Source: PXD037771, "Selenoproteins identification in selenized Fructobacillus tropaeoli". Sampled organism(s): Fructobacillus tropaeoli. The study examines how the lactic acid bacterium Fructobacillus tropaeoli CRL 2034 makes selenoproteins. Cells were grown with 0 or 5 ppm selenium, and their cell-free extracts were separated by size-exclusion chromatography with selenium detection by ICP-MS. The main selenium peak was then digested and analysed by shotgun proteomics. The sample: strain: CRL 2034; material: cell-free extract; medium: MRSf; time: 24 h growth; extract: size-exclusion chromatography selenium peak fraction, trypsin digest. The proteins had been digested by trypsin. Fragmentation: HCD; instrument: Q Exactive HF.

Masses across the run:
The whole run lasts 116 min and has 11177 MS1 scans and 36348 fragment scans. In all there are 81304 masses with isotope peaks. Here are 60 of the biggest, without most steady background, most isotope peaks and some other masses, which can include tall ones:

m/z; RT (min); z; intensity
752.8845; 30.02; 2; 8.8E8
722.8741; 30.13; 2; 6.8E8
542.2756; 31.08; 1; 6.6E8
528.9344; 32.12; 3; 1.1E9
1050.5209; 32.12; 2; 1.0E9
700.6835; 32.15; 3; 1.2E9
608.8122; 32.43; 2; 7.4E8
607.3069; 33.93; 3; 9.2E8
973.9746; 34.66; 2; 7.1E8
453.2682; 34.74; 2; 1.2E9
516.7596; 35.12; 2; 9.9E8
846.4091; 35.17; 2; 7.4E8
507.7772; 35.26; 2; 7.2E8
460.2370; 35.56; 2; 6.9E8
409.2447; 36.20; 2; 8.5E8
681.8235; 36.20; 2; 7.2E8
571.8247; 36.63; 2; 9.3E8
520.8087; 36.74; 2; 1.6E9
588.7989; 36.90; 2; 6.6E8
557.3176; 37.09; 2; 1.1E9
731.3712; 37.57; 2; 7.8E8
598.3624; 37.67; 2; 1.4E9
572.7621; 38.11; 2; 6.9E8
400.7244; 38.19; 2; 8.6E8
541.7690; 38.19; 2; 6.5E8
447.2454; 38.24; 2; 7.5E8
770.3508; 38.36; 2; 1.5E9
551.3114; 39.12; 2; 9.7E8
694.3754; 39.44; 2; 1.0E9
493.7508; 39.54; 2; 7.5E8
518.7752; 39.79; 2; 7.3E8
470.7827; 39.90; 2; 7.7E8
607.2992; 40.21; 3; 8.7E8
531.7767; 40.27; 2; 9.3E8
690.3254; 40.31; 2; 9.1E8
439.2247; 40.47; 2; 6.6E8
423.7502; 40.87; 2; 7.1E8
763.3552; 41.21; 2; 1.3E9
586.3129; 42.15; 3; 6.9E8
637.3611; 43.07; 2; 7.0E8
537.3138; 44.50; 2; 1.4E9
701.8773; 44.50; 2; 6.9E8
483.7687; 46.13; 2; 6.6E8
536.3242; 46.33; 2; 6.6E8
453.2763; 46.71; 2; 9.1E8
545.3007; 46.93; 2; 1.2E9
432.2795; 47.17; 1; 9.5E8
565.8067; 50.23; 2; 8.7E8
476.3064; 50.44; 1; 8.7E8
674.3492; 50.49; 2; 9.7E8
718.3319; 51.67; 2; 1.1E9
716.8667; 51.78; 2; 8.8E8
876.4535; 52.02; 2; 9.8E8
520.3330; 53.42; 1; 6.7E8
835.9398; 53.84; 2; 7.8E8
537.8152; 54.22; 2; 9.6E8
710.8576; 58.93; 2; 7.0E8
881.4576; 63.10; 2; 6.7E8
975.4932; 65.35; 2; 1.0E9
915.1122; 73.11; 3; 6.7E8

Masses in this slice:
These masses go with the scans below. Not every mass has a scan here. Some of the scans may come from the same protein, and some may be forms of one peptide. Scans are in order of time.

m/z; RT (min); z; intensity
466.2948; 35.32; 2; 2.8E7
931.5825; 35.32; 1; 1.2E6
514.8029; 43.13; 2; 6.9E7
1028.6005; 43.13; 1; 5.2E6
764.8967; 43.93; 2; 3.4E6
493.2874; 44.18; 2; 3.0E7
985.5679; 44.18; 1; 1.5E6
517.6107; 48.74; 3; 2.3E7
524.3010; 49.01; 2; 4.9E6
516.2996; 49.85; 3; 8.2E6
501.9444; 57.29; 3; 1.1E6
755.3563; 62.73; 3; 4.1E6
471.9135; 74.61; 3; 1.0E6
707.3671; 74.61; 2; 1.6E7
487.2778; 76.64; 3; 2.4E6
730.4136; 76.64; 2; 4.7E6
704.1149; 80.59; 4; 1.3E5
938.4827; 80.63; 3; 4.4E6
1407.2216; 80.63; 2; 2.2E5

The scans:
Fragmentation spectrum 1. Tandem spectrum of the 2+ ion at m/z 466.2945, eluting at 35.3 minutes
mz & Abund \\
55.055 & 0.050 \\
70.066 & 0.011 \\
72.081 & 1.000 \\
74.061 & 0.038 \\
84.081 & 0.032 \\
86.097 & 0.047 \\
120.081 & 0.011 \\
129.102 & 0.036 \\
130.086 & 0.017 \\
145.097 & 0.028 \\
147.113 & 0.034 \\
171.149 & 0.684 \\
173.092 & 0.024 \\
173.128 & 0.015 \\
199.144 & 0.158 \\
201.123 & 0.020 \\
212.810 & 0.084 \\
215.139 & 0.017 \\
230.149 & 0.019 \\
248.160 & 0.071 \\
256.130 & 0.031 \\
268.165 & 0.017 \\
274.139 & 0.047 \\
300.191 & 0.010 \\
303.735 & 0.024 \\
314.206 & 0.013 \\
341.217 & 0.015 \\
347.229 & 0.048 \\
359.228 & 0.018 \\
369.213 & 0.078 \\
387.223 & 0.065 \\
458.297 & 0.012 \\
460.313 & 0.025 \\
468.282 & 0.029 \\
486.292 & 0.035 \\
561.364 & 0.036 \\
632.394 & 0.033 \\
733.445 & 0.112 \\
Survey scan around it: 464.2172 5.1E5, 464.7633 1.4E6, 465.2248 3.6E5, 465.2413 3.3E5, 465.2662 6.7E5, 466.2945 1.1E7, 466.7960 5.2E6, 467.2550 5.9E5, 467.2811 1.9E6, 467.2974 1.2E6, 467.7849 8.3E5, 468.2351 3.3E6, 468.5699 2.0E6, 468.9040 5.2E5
Plausible peptides:
#1 VVTATLVTK, very high
From: DNA topoisomerase 4 subunit A (parC, A0ABN9YJ13)
Fragment annotation:
- immonium V, 72.081
- immonium T, 74.061
- immonium K-NH3, 84.081
- immonium L/I, 86.097
- y1-H2O, 129.102
- y1-NH3, 130.086
- int(TA-CO), 145.097
- y1, 147.113
- a2, 171.149
- int(TA), 173.092
- int(VT-CO), 173.128
- b2, 199.144
- int(VT), 201.123
- int(TL), 215.139
- y2-H2O, 230.149
- y2, 248.160
- int(TAT-H2O), 256.130
- int(TAT), 274.139
- b3, 300.191
- int(TLV), 314.206
- y3, 347.229
- int(TATL), 387.223
- y4, 460.313
- y5, 561.364
- y6, 632.394
- y7, 733.445

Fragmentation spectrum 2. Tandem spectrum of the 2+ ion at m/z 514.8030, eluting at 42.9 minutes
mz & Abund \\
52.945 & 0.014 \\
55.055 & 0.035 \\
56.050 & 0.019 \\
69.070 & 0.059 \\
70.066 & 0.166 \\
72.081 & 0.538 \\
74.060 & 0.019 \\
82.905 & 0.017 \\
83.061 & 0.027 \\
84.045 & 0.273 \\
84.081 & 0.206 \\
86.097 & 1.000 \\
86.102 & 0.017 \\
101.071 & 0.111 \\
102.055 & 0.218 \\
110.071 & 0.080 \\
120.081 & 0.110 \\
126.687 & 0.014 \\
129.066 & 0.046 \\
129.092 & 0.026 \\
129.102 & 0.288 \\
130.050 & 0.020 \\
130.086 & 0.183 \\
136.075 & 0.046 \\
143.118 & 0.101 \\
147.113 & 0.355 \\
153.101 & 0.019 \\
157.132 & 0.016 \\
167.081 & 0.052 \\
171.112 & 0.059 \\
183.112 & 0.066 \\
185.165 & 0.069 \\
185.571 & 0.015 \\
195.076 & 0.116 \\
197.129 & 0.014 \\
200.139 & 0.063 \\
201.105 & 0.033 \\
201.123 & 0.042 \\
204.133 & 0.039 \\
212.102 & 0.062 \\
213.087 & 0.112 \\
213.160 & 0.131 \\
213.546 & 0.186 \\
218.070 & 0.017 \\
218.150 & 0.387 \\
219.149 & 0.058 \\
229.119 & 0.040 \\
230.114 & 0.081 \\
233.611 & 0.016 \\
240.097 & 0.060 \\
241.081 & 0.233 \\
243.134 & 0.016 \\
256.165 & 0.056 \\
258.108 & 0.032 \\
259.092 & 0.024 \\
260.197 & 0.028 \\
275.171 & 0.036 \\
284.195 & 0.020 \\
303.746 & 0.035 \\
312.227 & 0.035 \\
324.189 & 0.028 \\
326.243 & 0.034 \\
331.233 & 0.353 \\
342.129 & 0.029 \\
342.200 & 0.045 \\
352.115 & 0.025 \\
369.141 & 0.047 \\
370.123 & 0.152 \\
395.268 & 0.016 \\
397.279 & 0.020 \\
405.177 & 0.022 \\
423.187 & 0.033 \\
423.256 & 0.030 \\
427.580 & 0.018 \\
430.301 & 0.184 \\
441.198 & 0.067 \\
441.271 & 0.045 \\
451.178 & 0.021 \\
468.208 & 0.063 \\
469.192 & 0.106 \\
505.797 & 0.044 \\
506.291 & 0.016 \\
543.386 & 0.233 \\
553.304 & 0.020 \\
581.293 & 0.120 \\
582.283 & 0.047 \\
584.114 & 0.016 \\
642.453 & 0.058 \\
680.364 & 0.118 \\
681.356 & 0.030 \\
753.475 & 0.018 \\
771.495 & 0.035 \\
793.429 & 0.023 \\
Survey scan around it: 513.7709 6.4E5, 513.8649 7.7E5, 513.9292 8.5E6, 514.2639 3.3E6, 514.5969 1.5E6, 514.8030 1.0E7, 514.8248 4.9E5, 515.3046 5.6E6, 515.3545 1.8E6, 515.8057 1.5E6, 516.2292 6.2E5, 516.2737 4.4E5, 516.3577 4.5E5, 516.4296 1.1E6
Plausible peptides:
#1 QEEVLVLAK, very high
From: DNA topoisomerase 4 subunit A (parC, A0ABN9YJ13)
Fragment annotation:
- immonium V, 72.081
- immonium E-H2O, 84.045
- immonium K-NH3, 84.081
- immonium L/I, 86.097
- a1, 101.071
- immonium E, 102.055
- y1-H2O, 129.102
- y1-NH3, 130.086
- y1, 147.113
- int(VL-CO), 185.165
- y2-H2O, 200.139
- y2-NH3, 201.123
- int(VL), 213.160
- y2, 218.150
- int(EV), 229.119
- a2, 230.114
- b2-H2O, 240.097
- b2-NH3, 241.081
- b2, 258.108
- int(EE), 259.092
- int(VLA), 284.195
- int(VLV), 312.227
- int(EVL-H2O), 324.189
- int(LVL), 326.243
- y3, 331.233
- int(EVL), 342.200
- b3-H2O, 369.141
- b3-NH3, 370.123
- int(LVLA), 397.279
- y4, 430.301
- int(EVLV), 441.271
- b4-H2O, 468.208
- b4-NH3, 469.192
- p-H2O++, 505.797
- p-NH3++, 506.291
- y5, 543.386
- b5-H2O, 581.293
- y6, 642.453
- b6-H2O, 680.364
- y7, 771.495

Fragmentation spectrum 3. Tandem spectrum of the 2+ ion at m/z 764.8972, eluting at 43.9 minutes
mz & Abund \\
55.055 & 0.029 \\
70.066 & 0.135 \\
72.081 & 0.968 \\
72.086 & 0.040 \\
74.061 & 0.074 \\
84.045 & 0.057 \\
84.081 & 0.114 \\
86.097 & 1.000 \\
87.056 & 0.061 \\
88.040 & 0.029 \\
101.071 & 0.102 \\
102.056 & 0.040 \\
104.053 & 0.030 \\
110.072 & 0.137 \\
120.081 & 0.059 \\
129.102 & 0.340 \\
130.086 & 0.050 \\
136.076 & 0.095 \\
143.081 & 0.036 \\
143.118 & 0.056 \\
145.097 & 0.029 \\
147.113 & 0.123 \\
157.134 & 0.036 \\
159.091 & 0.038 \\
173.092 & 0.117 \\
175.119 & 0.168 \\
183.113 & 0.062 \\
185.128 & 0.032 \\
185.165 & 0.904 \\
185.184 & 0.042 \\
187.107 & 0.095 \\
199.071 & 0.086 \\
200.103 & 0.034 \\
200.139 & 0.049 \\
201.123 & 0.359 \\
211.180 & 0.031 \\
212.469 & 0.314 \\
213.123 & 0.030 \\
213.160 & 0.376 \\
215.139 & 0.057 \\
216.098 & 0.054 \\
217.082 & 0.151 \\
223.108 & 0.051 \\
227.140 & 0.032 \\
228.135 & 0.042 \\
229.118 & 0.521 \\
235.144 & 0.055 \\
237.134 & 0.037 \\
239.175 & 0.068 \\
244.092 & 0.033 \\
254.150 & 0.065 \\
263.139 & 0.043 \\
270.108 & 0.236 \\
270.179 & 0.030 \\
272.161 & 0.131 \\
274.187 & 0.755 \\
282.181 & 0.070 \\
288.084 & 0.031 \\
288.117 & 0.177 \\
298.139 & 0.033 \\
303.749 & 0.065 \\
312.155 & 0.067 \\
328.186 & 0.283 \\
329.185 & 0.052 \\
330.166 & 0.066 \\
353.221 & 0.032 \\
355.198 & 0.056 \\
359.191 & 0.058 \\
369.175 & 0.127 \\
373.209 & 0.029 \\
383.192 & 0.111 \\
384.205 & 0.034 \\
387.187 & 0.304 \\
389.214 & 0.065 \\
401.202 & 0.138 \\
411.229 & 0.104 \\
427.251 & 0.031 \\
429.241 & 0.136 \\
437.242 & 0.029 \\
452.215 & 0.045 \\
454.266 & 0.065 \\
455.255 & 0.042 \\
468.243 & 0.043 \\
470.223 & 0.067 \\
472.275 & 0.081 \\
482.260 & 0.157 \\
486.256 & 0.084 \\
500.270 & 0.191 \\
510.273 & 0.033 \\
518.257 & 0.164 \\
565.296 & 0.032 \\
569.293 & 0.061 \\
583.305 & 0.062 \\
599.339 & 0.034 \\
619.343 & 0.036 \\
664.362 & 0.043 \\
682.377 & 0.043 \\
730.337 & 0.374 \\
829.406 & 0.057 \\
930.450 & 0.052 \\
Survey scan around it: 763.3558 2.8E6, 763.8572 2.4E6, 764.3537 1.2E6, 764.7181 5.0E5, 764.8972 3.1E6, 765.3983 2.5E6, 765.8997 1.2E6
Plausible peptides:
#1 VIDTAVTVPDEDVR, very high
From: DNA topoisomerase 4 subunit A (parC, A0ABN9YJ13)
Fragment annotation:
- immonium P, 70.066
- immonium V, 72.081
- immonium T, 74.061
- immonium E-H2O, 84.045
- immonium L/I, 86.097
- immonium D, 88.040
- immonium E, 102.056
- int(TA-CO), 145.097
- int(TA), 173.092
- y1, 175.119
- int(VT-H2O), 183.113
- a2, 185.165
- int(DT-H2O), 199.071
- int(VT), 201.123
- b2, 213.160
- int(DT), 217.082
- int(ID), 229.118
- int(TAV-H2O), 254.150
- int(DTA-H2O), 270.108
- int(TAV), 272.161
- y2, 274.187
- int(DTA), 288.117
- int(VPD), 312.155
- b3, 328.186
- int(IDT), 330.166
- int(TAVT), 373.209
- int(DTAV), 387.187
- y3, 389.214
- int(IDTA), 401.202
- a5, 472.275
- b5-H2O, 482.260
- b5, 500.270
- y4, 518.257
- b6, 599.339
- b7-H2O, 682.377
- y6, 730.337
- y7, 829.406
- y8, 930.450

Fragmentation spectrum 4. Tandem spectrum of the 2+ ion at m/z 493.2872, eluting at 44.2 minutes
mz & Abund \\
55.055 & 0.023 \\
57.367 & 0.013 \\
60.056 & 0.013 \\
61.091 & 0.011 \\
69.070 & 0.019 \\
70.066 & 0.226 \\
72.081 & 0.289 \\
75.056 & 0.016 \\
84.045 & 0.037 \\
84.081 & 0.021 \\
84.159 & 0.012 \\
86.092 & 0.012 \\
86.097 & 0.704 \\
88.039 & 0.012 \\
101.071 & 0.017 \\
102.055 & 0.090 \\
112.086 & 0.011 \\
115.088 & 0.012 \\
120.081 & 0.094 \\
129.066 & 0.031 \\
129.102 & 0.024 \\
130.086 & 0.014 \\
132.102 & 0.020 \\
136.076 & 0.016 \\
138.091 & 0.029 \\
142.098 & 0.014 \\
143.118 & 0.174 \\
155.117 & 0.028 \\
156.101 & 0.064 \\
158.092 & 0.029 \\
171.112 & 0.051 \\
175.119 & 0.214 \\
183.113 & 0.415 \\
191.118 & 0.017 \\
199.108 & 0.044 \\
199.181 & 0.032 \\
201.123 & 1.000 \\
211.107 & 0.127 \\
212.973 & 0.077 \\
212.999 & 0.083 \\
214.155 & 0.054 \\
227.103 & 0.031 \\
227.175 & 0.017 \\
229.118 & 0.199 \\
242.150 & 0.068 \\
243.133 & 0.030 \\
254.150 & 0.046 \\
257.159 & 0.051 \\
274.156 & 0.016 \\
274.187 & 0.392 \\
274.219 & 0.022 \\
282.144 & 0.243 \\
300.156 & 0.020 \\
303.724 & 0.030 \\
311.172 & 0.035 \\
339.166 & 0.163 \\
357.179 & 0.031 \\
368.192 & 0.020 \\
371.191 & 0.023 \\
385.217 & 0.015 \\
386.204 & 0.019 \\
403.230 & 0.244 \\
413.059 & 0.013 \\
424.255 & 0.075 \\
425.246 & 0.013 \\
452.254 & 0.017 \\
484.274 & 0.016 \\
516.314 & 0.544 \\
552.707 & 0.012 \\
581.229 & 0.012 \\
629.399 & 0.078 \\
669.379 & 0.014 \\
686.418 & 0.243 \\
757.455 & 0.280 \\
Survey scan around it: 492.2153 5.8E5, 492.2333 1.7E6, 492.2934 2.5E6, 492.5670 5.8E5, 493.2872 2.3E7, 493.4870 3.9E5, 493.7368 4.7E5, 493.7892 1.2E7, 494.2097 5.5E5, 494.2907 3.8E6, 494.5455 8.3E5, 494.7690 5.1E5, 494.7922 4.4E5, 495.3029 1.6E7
Plausible peptides:
#1 EVAGIIEVR, very high
From: DNA topoisomerase 4 subunit A (parC, A0ABN9YJ13)
Fragment annotation:
- immonium V, 72.081
- immonium E-H2O, 84.045
- immonium L/I, 86.097
- int(AG-CO), 101.071
- a1, 102.055
- immonium R-NH3, 112.086
- int(AG), 129.066
- int(VA-CO), 143.118
- y1-NH3, 158.092
- int(VA), 171.112
- y1, 175.119
- int(II-CO), 199.181
- a2, 201.123
- b2-H2O, 211.107
- int(II), 227.175
- b2, 229.118
- int(AGI), 242.150
- int(IE), 243.133
- y2-NH3, 257.159
- y2, 274.187
- b3-H2O, 282.144
- b3, 300.156
- b4-H2O, 339.166
- b4, 357.179
- y3-H2O, 385.217
- y3-NH3, 386.204
- y3, 403.230
- b5-H2O, 452.254
- y4, 516.314
- y5, 629.399
- y6, 686.418
- y7, 757.455

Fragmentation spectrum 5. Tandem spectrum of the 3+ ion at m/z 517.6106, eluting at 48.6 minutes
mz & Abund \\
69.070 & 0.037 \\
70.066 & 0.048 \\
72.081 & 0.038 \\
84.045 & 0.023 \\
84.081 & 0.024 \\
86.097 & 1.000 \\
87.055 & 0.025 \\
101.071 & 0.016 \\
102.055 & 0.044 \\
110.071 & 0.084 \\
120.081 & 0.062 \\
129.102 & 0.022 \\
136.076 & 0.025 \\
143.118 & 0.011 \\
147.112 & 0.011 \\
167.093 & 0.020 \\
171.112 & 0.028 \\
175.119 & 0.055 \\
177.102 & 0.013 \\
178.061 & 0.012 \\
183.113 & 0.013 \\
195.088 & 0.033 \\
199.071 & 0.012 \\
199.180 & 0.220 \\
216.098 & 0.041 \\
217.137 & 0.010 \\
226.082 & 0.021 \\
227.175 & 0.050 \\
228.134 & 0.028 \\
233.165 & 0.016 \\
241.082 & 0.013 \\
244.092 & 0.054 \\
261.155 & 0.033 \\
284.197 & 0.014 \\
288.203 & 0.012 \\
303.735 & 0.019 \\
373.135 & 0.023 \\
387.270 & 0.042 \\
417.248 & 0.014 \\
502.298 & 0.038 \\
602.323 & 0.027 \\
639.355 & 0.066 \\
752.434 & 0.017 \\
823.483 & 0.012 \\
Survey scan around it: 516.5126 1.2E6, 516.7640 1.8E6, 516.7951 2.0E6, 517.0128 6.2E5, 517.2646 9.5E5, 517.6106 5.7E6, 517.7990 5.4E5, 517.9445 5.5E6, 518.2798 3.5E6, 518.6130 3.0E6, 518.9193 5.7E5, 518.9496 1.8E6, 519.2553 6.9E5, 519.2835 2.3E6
Plausible peptides:
#1 ILNEEEALHDVIR, very high
From: DNA topoisomerase 4 subunit A (parC, A0ABN9YJ13)
Fragment annotation:
- immonium V, 72.081
- immonium E-H2O, 84.045
- immonium L/I, 86.097
- immonium N, 87.055
- immonium E, 102.055
- immonium H, 110.071
- y1, 175.119
- a2, 199.180
- int(NE-CO), 216.098
- int(NE-H2O), 226.082
- b2, 227.175
- int(LN), 228.134
- int(NE), 244.092
- y2, 288.203
- int(NEE), 373.135
- y3, 387.270
- y4, 502.298
- y5, 639.355
- y6, 752.434
- y7, 823.483

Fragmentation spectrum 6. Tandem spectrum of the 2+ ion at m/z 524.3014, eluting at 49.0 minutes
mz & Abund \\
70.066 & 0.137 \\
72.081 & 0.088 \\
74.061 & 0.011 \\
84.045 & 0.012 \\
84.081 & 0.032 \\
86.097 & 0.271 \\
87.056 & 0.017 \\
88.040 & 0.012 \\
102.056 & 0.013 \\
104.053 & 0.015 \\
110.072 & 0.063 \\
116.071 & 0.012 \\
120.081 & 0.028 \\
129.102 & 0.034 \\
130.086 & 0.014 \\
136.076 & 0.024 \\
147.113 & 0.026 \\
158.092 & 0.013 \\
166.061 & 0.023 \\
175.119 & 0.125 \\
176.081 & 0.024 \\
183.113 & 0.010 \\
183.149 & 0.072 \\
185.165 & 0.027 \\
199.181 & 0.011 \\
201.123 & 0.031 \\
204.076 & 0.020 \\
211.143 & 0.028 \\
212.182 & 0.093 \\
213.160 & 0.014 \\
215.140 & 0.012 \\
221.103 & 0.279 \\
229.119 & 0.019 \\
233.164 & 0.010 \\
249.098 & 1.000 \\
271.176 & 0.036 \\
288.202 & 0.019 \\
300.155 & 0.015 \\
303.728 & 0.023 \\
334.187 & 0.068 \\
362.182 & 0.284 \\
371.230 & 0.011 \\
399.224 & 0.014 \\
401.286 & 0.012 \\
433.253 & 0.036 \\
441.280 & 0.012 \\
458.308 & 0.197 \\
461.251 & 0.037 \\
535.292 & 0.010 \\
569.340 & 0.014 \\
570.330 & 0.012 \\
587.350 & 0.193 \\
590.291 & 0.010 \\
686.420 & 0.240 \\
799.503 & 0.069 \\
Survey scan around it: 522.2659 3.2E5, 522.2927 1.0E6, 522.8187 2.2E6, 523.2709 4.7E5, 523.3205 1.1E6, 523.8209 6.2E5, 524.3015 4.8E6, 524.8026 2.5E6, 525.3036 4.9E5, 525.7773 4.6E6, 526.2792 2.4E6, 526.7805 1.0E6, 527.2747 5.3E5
Plausible peptides:
#1 (-17.03)-QHIVEGLIR, very high
From: DNA topoisomerase 4 subunit A (parC, A0ABN9YJ13)
Fragment annotation:
- immonium V, 72.081
- a1, 84.045
- immonium L/I, 86.097
- immonium E, 102.056
- immonium H, 110.072
- y1-NH3, 158.092
- y1, 175.119
- int(IV-CO), 185.165
- int(VE-CO), 201.123
- int(IV), 213.160
- a2, 221.103
- int(VE), 229.119
- b2, 249.098
- y2-NH3, 271.176
- y2, 288.202
- int(EGL), 300.155
- a3, 334.187
- b3, 362.182
- int(IVEG), 399.224
- y3, 401.286
- a4, 433.253
- y4-NH3, 441.280
- y4, 458.308
- b4, 461.251
- y5-H2O, 569.340
- y5, 587.350
- b5, 590.291
- y6, 686.420
- y7, 799.503

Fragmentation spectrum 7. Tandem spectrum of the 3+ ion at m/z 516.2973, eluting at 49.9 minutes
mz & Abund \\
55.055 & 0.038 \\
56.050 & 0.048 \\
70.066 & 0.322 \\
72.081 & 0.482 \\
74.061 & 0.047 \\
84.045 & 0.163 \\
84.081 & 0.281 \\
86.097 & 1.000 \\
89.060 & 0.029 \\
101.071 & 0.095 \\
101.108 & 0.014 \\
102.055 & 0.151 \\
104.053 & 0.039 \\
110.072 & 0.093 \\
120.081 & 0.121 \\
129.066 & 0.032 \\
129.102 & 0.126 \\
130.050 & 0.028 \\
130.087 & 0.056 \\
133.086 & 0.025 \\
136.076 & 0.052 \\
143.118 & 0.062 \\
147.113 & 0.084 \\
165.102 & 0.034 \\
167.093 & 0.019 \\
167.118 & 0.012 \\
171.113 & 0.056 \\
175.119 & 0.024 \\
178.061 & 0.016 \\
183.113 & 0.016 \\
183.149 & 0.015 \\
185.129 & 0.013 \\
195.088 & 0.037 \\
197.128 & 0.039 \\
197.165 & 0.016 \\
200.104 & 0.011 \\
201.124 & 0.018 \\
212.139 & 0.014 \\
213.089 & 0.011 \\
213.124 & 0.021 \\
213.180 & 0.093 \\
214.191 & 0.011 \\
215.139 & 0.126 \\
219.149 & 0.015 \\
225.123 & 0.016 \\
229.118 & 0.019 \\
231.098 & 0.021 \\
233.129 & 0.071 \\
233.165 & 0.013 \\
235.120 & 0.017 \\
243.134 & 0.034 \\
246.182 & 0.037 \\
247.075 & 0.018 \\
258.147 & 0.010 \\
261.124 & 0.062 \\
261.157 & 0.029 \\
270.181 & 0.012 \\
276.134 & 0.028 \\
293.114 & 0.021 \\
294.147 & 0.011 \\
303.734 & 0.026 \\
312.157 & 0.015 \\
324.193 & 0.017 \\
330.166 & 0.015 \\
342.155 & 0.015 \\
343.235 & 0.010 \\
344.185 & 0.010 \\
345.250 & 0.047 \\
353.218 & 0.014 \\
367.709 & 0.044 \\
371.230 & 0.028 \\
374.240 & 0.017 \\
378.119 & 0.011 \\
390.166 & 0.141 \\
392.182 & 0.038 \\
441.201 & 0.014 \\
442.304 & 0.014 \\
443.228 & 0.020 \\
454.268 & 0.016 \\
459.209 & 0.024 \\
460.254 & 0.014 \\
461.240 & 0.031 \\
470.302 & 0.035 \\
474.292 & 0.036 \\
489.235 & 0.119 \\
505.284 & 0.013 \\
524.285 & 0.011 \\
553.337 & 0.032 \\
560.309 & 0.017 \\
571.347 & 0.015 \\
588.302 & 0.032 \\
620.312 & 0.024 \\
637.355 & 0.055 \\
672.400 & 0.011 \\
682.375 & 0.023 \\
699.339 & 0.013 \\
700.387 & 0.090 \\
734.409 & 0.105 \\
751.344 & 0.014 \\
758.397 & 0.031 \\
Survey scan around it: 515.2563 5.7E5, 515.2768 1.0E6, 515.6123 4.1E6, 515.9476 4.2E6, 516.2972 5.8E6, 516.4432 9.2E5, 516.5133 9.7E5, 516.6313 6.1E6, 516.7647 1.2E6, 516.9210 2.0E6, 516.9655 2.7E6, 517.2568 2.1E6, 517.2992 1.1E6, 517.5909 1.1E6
Plausible peptides:
#1 KIEVTELPYEVVK, very high
From: DNA topoisomerase 4 subunit A (parC, A0ABN9YJ13)
Fragment annotation:
- immonium P, 70.066
- immonium V, 72.081
- y1++, 74.061
- immonium E-H2O, 84.045
- immonium K-NH3, 84.081
- immonium L/I, 86.097
- a1, 101.108
- immonium E, 102.055
- y1-H2O, 129.102
- y1-NH3, 130.087
- immonium Y, 136.076
- y1, 147.113
- int(VT-H2O), 183.113
- int(VT), 201.124
- int(TE-H2O), 213.089
- a2, 214.191
- int(IE-CO), 215.139
- int(IE-H2O), 225.123
- int(EV), 229.118
- int(TE), 231.098
- int(PY-CO), 233.129
- int(IE), 243.134
- y2, 246.182
- int(PY), 261.124
- int(YE), 293.114
- int(EVT-H2O), 312.157
- int(EVT), 330.166
- a3, 343.235
- int(TEL), 344.185
- y3, 345.250
- b3-H2O, 353.218
- y6++, 367.709
- b3, 371.230
- int(PYE), 390.166
- int(YEV), 392.182
- a4, 442.304
- int(EVTE), 459.209
- b4, 470.302
- y4, 474.292
- int(PYEV), 489.235
- b5-H2O, 553.337
- b5, 571.347
- int(PYEVV), 588.302
- y5, 637.355
- b6-H2O, 682.375
- b6, 700.387
- y6, 734.409
Looks chimeric with: KNEAQQVMDMLGGK (3+), giving y3 261.157, y4 374.240, b4 443.228, y5 505.284, y6 620.312, b6 699.339, y7 751.344

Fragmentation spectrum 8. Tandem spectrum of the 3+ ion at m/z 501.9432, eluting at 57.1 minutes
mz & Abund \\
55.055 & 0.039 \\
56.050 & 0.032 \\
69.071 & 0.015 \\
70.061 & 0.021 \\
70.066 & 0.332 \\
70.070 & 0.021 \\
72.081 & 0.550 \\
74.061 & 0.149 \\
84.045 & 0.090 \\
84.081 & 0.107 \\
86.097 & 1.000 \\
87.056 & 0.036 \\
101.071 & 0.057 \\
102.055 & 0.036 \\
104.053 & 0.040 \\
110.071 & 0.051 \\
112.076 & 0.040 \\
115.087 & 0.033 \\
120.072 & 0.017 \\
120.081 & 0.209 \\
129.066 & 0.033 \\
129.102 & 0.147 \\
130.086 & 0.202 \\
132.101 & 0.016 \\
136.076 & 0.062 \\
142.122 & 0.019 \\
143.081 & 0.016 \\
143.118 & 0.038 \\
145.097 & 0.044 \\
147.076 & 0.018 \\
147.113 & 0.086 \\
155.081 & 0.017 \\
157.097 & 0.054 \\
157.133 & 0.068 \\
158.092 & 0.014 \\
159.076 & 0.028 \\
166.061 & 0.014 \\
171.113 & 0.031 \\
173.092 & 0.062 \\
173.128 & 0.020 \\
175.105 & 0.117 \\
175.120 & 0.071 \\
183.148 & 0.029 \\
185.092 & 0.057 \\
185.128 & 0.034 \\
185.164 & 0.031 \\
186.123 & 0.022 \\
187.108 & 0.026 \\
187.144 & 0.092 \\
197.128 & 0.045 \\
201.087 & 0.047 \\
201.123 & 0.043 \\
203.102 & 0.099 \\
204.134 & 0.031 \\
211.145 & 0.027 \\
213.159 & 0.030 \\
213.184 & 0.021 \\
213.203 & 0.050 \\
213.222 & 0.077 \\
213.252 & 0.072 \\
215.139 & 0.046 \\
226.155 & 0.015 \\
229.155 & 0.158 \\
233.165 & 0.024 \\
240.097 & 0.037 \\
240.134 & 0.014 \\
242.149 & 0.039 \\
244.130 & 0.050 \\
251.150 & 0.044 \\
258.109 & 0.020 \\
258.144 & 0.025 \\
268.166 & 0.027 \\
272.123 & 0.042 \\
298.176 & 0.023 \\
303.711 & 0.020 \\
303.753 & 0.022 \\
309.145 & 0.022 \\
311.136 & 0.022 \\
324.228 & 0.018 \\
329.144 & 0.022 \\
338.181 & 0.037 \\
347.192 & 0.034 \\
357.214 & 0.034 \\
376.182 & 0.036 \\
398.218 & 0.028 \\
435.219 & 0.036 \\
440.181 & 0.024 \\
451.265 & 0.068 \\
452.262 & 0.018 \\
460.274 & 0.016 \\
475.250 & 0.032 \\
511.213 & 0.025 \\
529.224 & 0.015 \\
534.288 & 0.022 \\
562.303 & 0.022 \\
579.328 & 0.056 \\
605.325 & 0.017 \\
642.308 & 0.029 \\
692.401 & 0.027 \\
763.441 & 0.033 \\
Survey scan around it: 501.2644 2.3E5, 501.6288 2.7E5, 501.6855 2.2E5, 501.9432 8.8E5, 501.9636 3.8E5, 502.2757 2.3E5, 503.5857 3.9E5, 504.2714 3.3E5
Plausible peptides:
#1 EQAEAIVALQLYR, very high
From: DNA topoisomerase 4 subunit A (parC, A0ABN9YJ13)
Fragment annotation:
- immonium V, 72.081
- immonium E-H2O, 84.045
- immonium L/I, 86.097
- immonium Q, 101.071
- a1, 102.055
- immonium Y, 136.076
- y1-NH3, 158.092
- y1, 175.120
- b2-H2O, 240.097
- b2, 258.109
- int(AEA), 272.123
- b3-H2O, 311.136
- b3, 329.144
- y2, 338.181
- b4-H2O, 440.181
- y3, 451.265
- b5-H2O, 511.213
- b5, 529.224
- y4-NH3, 562.303
- y4, 579.328
- b6, 642.308
- y5, 692.401
- y6, 763.441

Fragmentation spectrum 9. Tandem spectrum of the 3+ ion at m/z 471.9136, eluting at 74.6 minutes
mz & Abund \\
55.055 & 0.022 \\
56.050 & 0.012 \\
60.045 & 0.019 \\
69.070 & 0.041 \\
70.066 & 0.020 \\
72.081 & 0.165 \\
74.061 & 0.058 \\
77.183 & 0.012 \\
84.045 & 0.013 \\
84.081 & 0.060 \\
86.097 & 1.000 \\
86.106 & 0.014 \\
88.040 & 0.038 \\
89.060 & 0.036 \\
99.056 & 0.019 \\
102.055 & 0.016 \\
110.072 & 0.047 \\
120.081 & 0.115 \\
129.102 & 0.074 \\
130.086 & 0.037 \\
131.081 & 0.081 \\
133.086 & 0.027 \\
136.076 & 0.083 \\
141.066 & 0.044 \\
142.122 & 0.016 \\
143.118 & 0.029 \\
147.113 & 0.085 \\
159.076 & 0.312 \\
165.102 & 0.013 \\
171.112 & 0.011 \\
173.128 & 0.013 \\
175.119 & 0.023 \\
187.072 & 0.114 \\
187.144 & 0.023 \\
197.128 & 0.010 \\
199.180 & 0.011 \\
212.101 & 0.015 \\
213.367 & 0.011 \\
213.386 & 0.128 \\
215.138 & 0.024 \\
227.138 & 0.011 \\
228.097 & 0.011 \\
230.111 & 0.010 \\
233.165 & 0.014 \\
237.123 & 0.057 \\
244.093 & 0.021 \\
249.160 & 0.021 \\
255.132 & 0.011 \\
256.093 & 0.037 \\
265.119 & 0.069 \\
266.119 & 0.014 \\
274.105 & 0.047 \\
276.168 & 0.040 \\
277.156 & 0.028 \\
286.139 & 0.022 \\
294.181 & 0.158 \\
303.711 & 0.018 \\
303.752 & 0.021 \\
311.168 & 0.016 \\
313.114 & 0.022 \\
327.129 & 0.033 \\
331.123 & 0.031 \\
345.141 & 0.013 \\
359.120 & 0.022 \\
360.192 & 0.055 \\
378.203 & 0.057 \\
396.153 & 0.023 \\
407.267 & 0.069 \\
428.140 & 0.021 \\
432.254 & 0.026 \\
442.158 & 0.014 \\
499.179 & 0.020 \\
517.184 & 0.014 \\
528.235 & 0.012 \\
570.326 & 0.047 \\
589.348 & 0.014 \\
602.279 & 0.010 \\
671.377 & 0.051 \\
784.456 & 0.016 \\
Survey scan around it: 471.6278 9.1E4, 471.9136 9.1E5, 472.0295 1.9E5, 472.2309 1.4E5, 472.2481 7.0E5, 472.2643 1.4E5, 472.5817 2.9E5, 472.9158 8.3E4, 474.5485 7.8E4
Plausible peptides:
#1 DASADGILTYLFK, very high
From: DNA topoisomerase 4 subunit A (parC, A0ABN9YJ13)
Fragment annotation:
- immonium S, 60.045
- y1++, 74.061
- immonium K-NH3, 84.081
- immonium L/I, 86.097
- a1, 88.040
- immonium F, 120.081
- y1-H2O, 129.102
- y1-NH3, 130.086
- immonium Y, 136.076
- int(GI-CO), 143.118
- y1, 147.113
- a2, 159.076
- int(GI), 171.112
- b2, 187.072
- int(LT-CO), 187.144
- int(LT-H2O), 197.128
- int(LT), 215.138
- int(TY-CO), 237.123
- int(ADG), 244.093
- b3-H2O, 256.093
- int(TY), 265.119
- b3, 274.105
- y2-NH3, 277.156
- int(DGI), 286.139
- y2, 294.181
- b4-H2O, 327.129
- int(SADG), 331.123
- b4, 345.141
- int(LTY-H2O), 360.192
- int(LTY), 378.203
- y3, 407.267
- b5-H2O, 442.158
- b6-H2O, 499.179
- b6, 517.184
- y4, 570.326
- y5, 671.377
- y6, 784.456

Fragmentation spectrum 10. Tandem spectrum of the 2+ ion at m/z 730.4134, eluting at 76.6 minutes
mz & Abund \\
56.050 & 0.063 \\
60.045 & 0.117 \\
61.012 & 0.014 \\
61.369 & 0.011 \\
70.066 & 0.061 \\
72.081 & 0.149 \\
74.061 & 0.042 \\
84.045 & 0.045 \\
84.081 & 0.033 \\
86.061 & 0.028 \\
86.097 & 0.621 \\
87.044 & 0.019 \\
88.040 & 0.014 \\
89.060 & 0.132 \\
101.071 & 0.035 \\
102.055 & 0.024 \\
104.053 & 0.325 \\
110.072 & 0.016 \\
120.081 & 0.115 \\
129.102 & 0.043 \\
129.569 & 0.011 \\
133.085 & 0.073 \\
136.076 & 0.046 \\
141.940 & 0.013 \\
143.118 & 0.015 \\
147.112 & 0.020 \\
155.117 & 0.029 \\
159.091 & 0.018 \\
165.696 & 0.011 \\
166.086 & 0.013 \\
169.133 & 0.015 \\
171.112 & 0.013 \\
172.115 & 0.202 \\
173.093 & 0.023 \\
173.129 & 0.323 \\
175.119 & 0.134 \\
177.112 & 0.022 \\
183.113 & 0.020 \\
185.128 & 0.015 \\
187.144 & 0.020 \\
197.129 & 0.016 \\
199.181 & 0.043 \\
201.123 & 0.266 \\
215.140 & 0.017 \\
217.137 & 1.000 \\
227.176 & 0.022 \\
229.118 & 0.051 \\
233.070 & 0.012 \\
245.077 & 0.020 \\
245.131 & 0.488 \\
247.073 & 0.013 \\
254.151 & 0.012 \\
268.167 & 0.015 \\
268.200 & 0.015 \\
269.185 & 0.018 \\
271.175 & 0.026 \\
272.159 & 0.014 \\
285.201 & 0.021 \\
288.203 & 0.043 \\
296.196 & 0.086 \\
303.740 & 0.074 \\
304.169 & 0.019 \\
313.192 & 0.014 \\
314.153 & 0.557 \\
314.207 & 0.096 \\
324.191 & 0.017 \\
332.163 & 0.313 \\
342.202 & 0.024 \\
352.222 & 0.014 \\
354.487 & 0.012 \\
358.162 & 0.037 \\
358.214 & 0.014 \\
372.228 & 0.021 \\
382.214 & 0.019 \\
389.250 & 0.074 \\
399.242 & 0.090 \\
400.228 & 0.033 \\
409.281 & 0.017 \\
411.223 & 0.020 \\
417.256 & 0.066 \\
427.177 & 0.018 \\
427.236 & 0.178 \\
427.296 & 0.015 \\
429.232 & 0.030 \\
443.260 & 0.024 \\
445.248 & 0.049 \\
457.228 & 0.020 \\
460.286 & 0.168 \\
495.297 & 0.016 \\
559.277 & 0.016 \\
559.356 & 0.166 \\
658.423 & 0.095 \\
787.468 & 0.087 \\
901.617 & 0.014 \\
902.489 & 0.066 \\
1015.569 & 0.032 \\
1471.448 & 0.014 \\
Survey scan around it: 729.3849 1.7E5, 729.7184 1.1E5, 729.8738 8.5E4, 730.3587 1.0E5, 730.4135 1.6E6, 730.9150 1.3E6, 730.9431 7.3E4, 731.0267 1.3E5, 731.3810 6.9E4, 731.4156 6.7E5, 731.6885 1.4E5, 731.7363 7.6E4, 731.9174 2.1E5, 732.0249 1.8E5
Plausible peptides:
#1 MLSILDEVVATIR, very high
From: DNA topoisomerase 4 subunit A (parC, A0ABN9YJ13)
Fragment annotation:
- immonium S, 60.045
- immonium V, 72.081
- immonium T, 74.061
- immonium E-H2O, 84.045
- immonium L/I, 86.097
- immonium D, 88.040
- immonium E, 102.055
- immonium M, 104.053
- int(VA-CO), 143.118
- int(VA), 171.112
- int(AT), 173.093
- int(LS-CO), 173.129
- y1, 175.119
- int(LS-H2O), 183.113
- int(TI-CO), 187.144
- int(TI-H2O), 197.129
- int(IL-CO), 199.181
- int(LS), 201.123
- int(TI), 215.140
- a2, 217.137
- int(IL), 227.176
- int(LD), 229.118
- int(DE), 245.077
- b2, 245.131
- int(VAT-H2O), 254.151
- y2-NH3, 271.175
- int(VAT), 272.159
- y2, 288.203
- int(LSI-H2O), 296.196
- a3, 304.169
- b3-H2O, 314.153
- int(LSI), 314.207
- b3, 332.163
- int(ILD), 342.202
- int(LDE), 358.162
- y3-NH3, 372.228
- y3, 389.250
- a4, 417.256
- b4-H2O, 427.236
- int(SILD), 429.232
- y4-NH3, 443.260
- b4, 445.248
- int(LDEV), 457.228
- y4, 460.286
- y5, 559.356
- y6, 658.423
- y7, 787.468
- y8, 902.489
- y9, 1015.569

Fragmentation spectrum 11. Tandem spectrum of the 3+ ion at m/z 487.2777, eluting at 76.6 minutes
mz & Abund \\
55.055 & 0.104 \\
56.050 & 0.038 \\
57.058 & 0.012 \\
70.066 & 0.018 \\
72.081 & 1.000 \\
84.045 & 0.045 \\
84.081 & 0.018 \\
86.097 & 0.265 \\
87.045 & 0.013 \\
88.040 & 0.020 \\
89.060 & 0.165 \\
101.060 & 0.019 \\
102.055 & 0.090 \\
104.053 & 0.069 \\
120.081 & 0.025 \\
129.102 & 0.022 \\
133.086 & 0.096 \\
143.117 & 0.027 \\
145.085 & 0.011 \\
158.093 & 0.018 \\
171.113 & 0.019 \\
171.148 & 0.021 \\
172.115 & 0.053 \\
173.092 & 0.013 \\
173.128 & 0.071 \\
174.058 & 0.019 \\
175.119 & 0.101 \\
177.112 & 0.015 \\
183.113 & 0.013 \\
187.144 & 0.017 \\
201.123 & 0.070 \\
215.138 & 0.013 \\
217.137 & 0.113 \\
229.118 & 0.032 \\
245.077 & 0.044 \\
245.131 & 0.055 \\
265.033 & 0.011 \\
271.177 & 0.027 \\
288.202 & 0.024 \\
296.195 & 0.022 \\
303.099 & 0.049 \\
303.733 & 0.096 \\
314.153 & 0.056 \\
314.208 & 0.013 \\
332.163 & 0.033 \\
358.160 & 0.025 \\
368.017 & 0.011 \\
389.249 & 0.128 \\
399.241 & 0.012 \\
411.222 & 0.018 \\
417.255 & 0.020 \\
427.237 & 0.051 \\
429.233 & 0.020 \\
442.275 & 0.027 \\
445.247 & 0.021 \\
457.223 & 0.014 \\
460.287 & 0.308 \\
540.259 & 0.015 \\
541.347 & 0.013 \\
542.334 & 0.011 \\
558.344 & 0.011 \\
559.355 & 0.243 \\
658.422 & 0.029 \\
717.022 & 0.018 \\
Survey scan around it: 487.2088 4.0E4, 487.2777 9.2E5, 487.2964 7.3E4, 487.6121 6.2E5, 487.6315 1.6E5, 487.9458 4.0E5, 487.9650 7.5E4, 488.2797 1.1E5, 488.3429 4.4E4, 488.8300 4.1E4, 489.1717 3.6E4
Same neutral mass as scan 10, in a different charge state and at about the same time. The peaks in common include that scan's b3, b4, y1, y2, y3, y4, y5 and y6.
Plausible peptides:
#1 MLSILDEVVATIR, very high
From: DNA topoisomerase 4 subunit A (parC, A0ABN9YJ13)
Fragment annotation:
- immonium V, 72.081
- immonium E-H2O, 84.045
- immonium L/I, 86.097
- immonium D, 88.040
- immonium E, 102.055
- immonium M, 104.053
- int(VA-CO), 143.117
- y1-NH3, 158.093
- int(VA), 171.113
- int(AT), 173.092
- int(LS-CO), 173.128
- y1, 175.119
- int(LS-H2O), 183.113
- int(TI-CO), 187.144
- int(LS), 201.123
- int(TI), 215.138
- a2, 217.137
- int(LD), 229.118
- int(DE), 245.077
- b2, 245.131
- y2-NH3, 271.177
- y2, 288.202
- int(LSI-H2O), 296.195
- b3-H2O, 314.153
- int(LSI), 314.208
- b3, 332.163
- int(LDE), 358.160
- y3, 389.249
- a4, 417.255
- b4-H2O, 427.237
- int(SILD), 429.233
- y4-H2O, 442.275
- b4, 445.247
- y4, 460.287
- y5-H2O, 541.347
- y5-NH3, 542.334
- y5, 559.355
- y6, 658.422

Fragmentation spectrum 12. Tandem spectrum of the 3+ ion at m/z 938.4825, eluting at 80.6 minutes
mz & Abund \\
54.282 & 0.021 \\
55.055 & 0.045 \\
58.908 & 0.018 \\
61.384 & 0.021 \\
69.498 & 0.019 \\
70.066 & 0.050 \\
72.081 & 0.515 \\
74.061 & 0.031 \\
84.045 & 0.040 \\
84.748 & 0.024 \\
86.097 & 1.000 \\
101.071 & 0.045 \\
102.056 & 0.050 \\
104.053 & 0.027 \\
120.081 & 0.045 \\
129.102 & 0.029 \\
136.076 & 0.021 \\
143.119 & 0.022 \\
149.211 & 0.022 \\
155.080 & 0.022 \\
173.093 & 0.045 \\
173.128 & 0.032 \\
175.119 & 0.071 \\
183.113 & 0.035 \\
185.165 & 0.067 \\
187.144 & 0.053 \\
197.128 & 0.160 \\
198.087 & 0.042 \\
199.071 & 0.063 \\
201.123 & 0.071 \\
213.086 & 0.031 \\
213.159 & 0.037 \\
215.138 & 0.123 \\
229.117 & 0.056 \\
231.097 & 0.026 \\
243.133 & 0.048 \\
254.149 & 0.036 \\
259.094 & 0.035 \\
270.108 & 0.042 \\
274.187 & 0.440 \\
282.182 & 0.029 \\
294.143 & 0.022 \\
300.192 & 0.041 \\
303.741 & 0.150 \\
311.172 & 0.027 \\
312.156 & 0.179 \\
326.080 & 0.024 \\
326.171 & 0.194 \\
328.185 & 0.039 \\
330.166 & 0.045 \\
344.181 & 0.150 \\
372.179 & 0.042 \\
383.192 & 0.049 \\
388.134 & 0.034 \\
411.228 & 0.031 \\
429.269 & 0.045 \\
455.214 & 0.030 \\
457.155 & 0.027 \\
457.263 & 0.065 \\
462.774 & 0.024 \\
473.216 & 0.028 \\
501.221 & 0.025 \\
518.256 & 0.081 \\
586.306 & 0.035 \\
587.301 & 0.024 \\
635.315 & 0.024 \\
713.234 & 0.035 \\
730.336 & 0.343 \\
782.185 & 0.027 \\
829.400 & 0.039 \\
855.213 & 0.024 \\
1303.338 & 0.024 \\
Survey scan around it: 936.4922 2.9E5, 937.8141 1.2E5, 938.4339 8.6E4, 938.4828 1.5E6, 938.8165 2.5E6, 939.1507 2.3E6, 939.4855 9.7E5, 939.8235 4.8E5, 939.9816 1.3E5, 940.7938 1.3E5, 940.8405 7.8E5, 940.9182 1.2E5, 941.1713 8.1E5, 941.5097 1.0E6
Compared with scan 3, the neutral mass is about 1284.65 Da heavier. Recurring here: scan 3's y1, y2, y4, y6 and y7.
Plausible peptides:
#1 LTEIEEEIQSLVIDTAVTVPDEDVR, high
From: DNA topoisomerase 4 subunit A (parC, A0ABN9YJ13)
Fragment annotation:
- immonium P, 70.066
- immonium V, 72.081
- immonium T, 74.061
- immonium E-H2O, 84.045
- immonium L/I, 86.097
- immonium Q, 101.071
- immonium E, 102.056
- int(TA-H2O), 155.080
- int(TA), 173.093
- int(SL-CO), 173.128
- y1, 175.119
- int(SL-H2O), 183.113
- int(LV-CO), 185.165
- a2, 187.144
- b2-H2O, 197.128
- int(SL), 201.123
- int(PD), 213.086
- int(LV), 213.159
- b2, 215.138
- int(ID), 229.117
- int(TE), 231.097
- int(EI), 243.133
- int(EE), 259.094
- y2, 274.187
- int(SLV-H2O), 282.182
- int(SLV), 300.192
- int(VPD), 312.156
- b3-H2O, 326.171
- int(VID), 328.185
- int(IDT), 330.166
- b3, 344.181
- int(EIE), 372.179
- int(EEE), 388.134
- a4, 429.269
- int(PDED), 457.155
- b4, 457.263
- int(EIEE), 501.221
- y4, 518.256
- b5, 586.306
- y6, 730.336
- y7, 829.400

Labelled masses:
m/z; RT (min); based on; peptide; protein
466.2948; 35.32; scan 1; VVTATLVTK; parC
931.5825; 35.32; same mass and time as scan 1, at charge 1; VVTATLVTK; parC
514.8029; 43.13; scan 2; QEEVLVLAK; parC
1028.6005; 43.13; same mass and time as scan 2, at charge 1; QEEVLVLAK; parC
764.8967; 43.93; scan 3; VIDTAVTVPDEDVR; parC
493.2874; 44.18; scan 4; EVAGIIEVR; parC
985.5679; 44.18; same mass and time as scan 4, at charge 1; EVAGIIEVR; parC
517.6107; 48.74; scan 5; ILNEEEALHDVIR; parC
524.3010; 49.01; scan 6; (-17.03)-QHIVEGLIR; parC
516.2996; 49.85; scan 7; KIEVTELPYEVVK; parC
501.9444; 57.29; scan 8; EQAEAIVALQLYR; parC
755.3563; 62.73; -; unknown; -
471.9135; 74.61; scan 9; DASADGILTYLFK; parC
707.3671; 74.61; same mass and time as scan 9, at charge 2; DASADGILTYLFK; parC
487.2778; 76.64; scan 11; MLSILDEVVATIR; parC
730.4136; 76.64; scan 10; MLSILDEVVATIR; parC
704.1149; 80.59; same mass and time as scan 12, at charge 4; LTEIEEEIQSLVIDTAVTVPDEDVR; parC
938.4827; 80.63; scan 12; LTEIEEEIQSLVIDTAVTVPDEDVR; parC
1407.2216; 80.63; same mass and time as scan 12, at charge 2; LTEIEEEIQSLVIDTAVTVPDEDVR; parC

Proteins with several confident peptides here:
- Scans 1, 2, 3, 4, 5, 6, 7, 8, 9, 10, 11 and 12: 11 peptides of DNA topoisomerase 4 subunit A (parC, A0ABN9YJ13). These scans cover residues 254-266, 281-289, 306-318, 373-394, 415-427, 453-465, 480-504 and 644-661 of its 810 residues.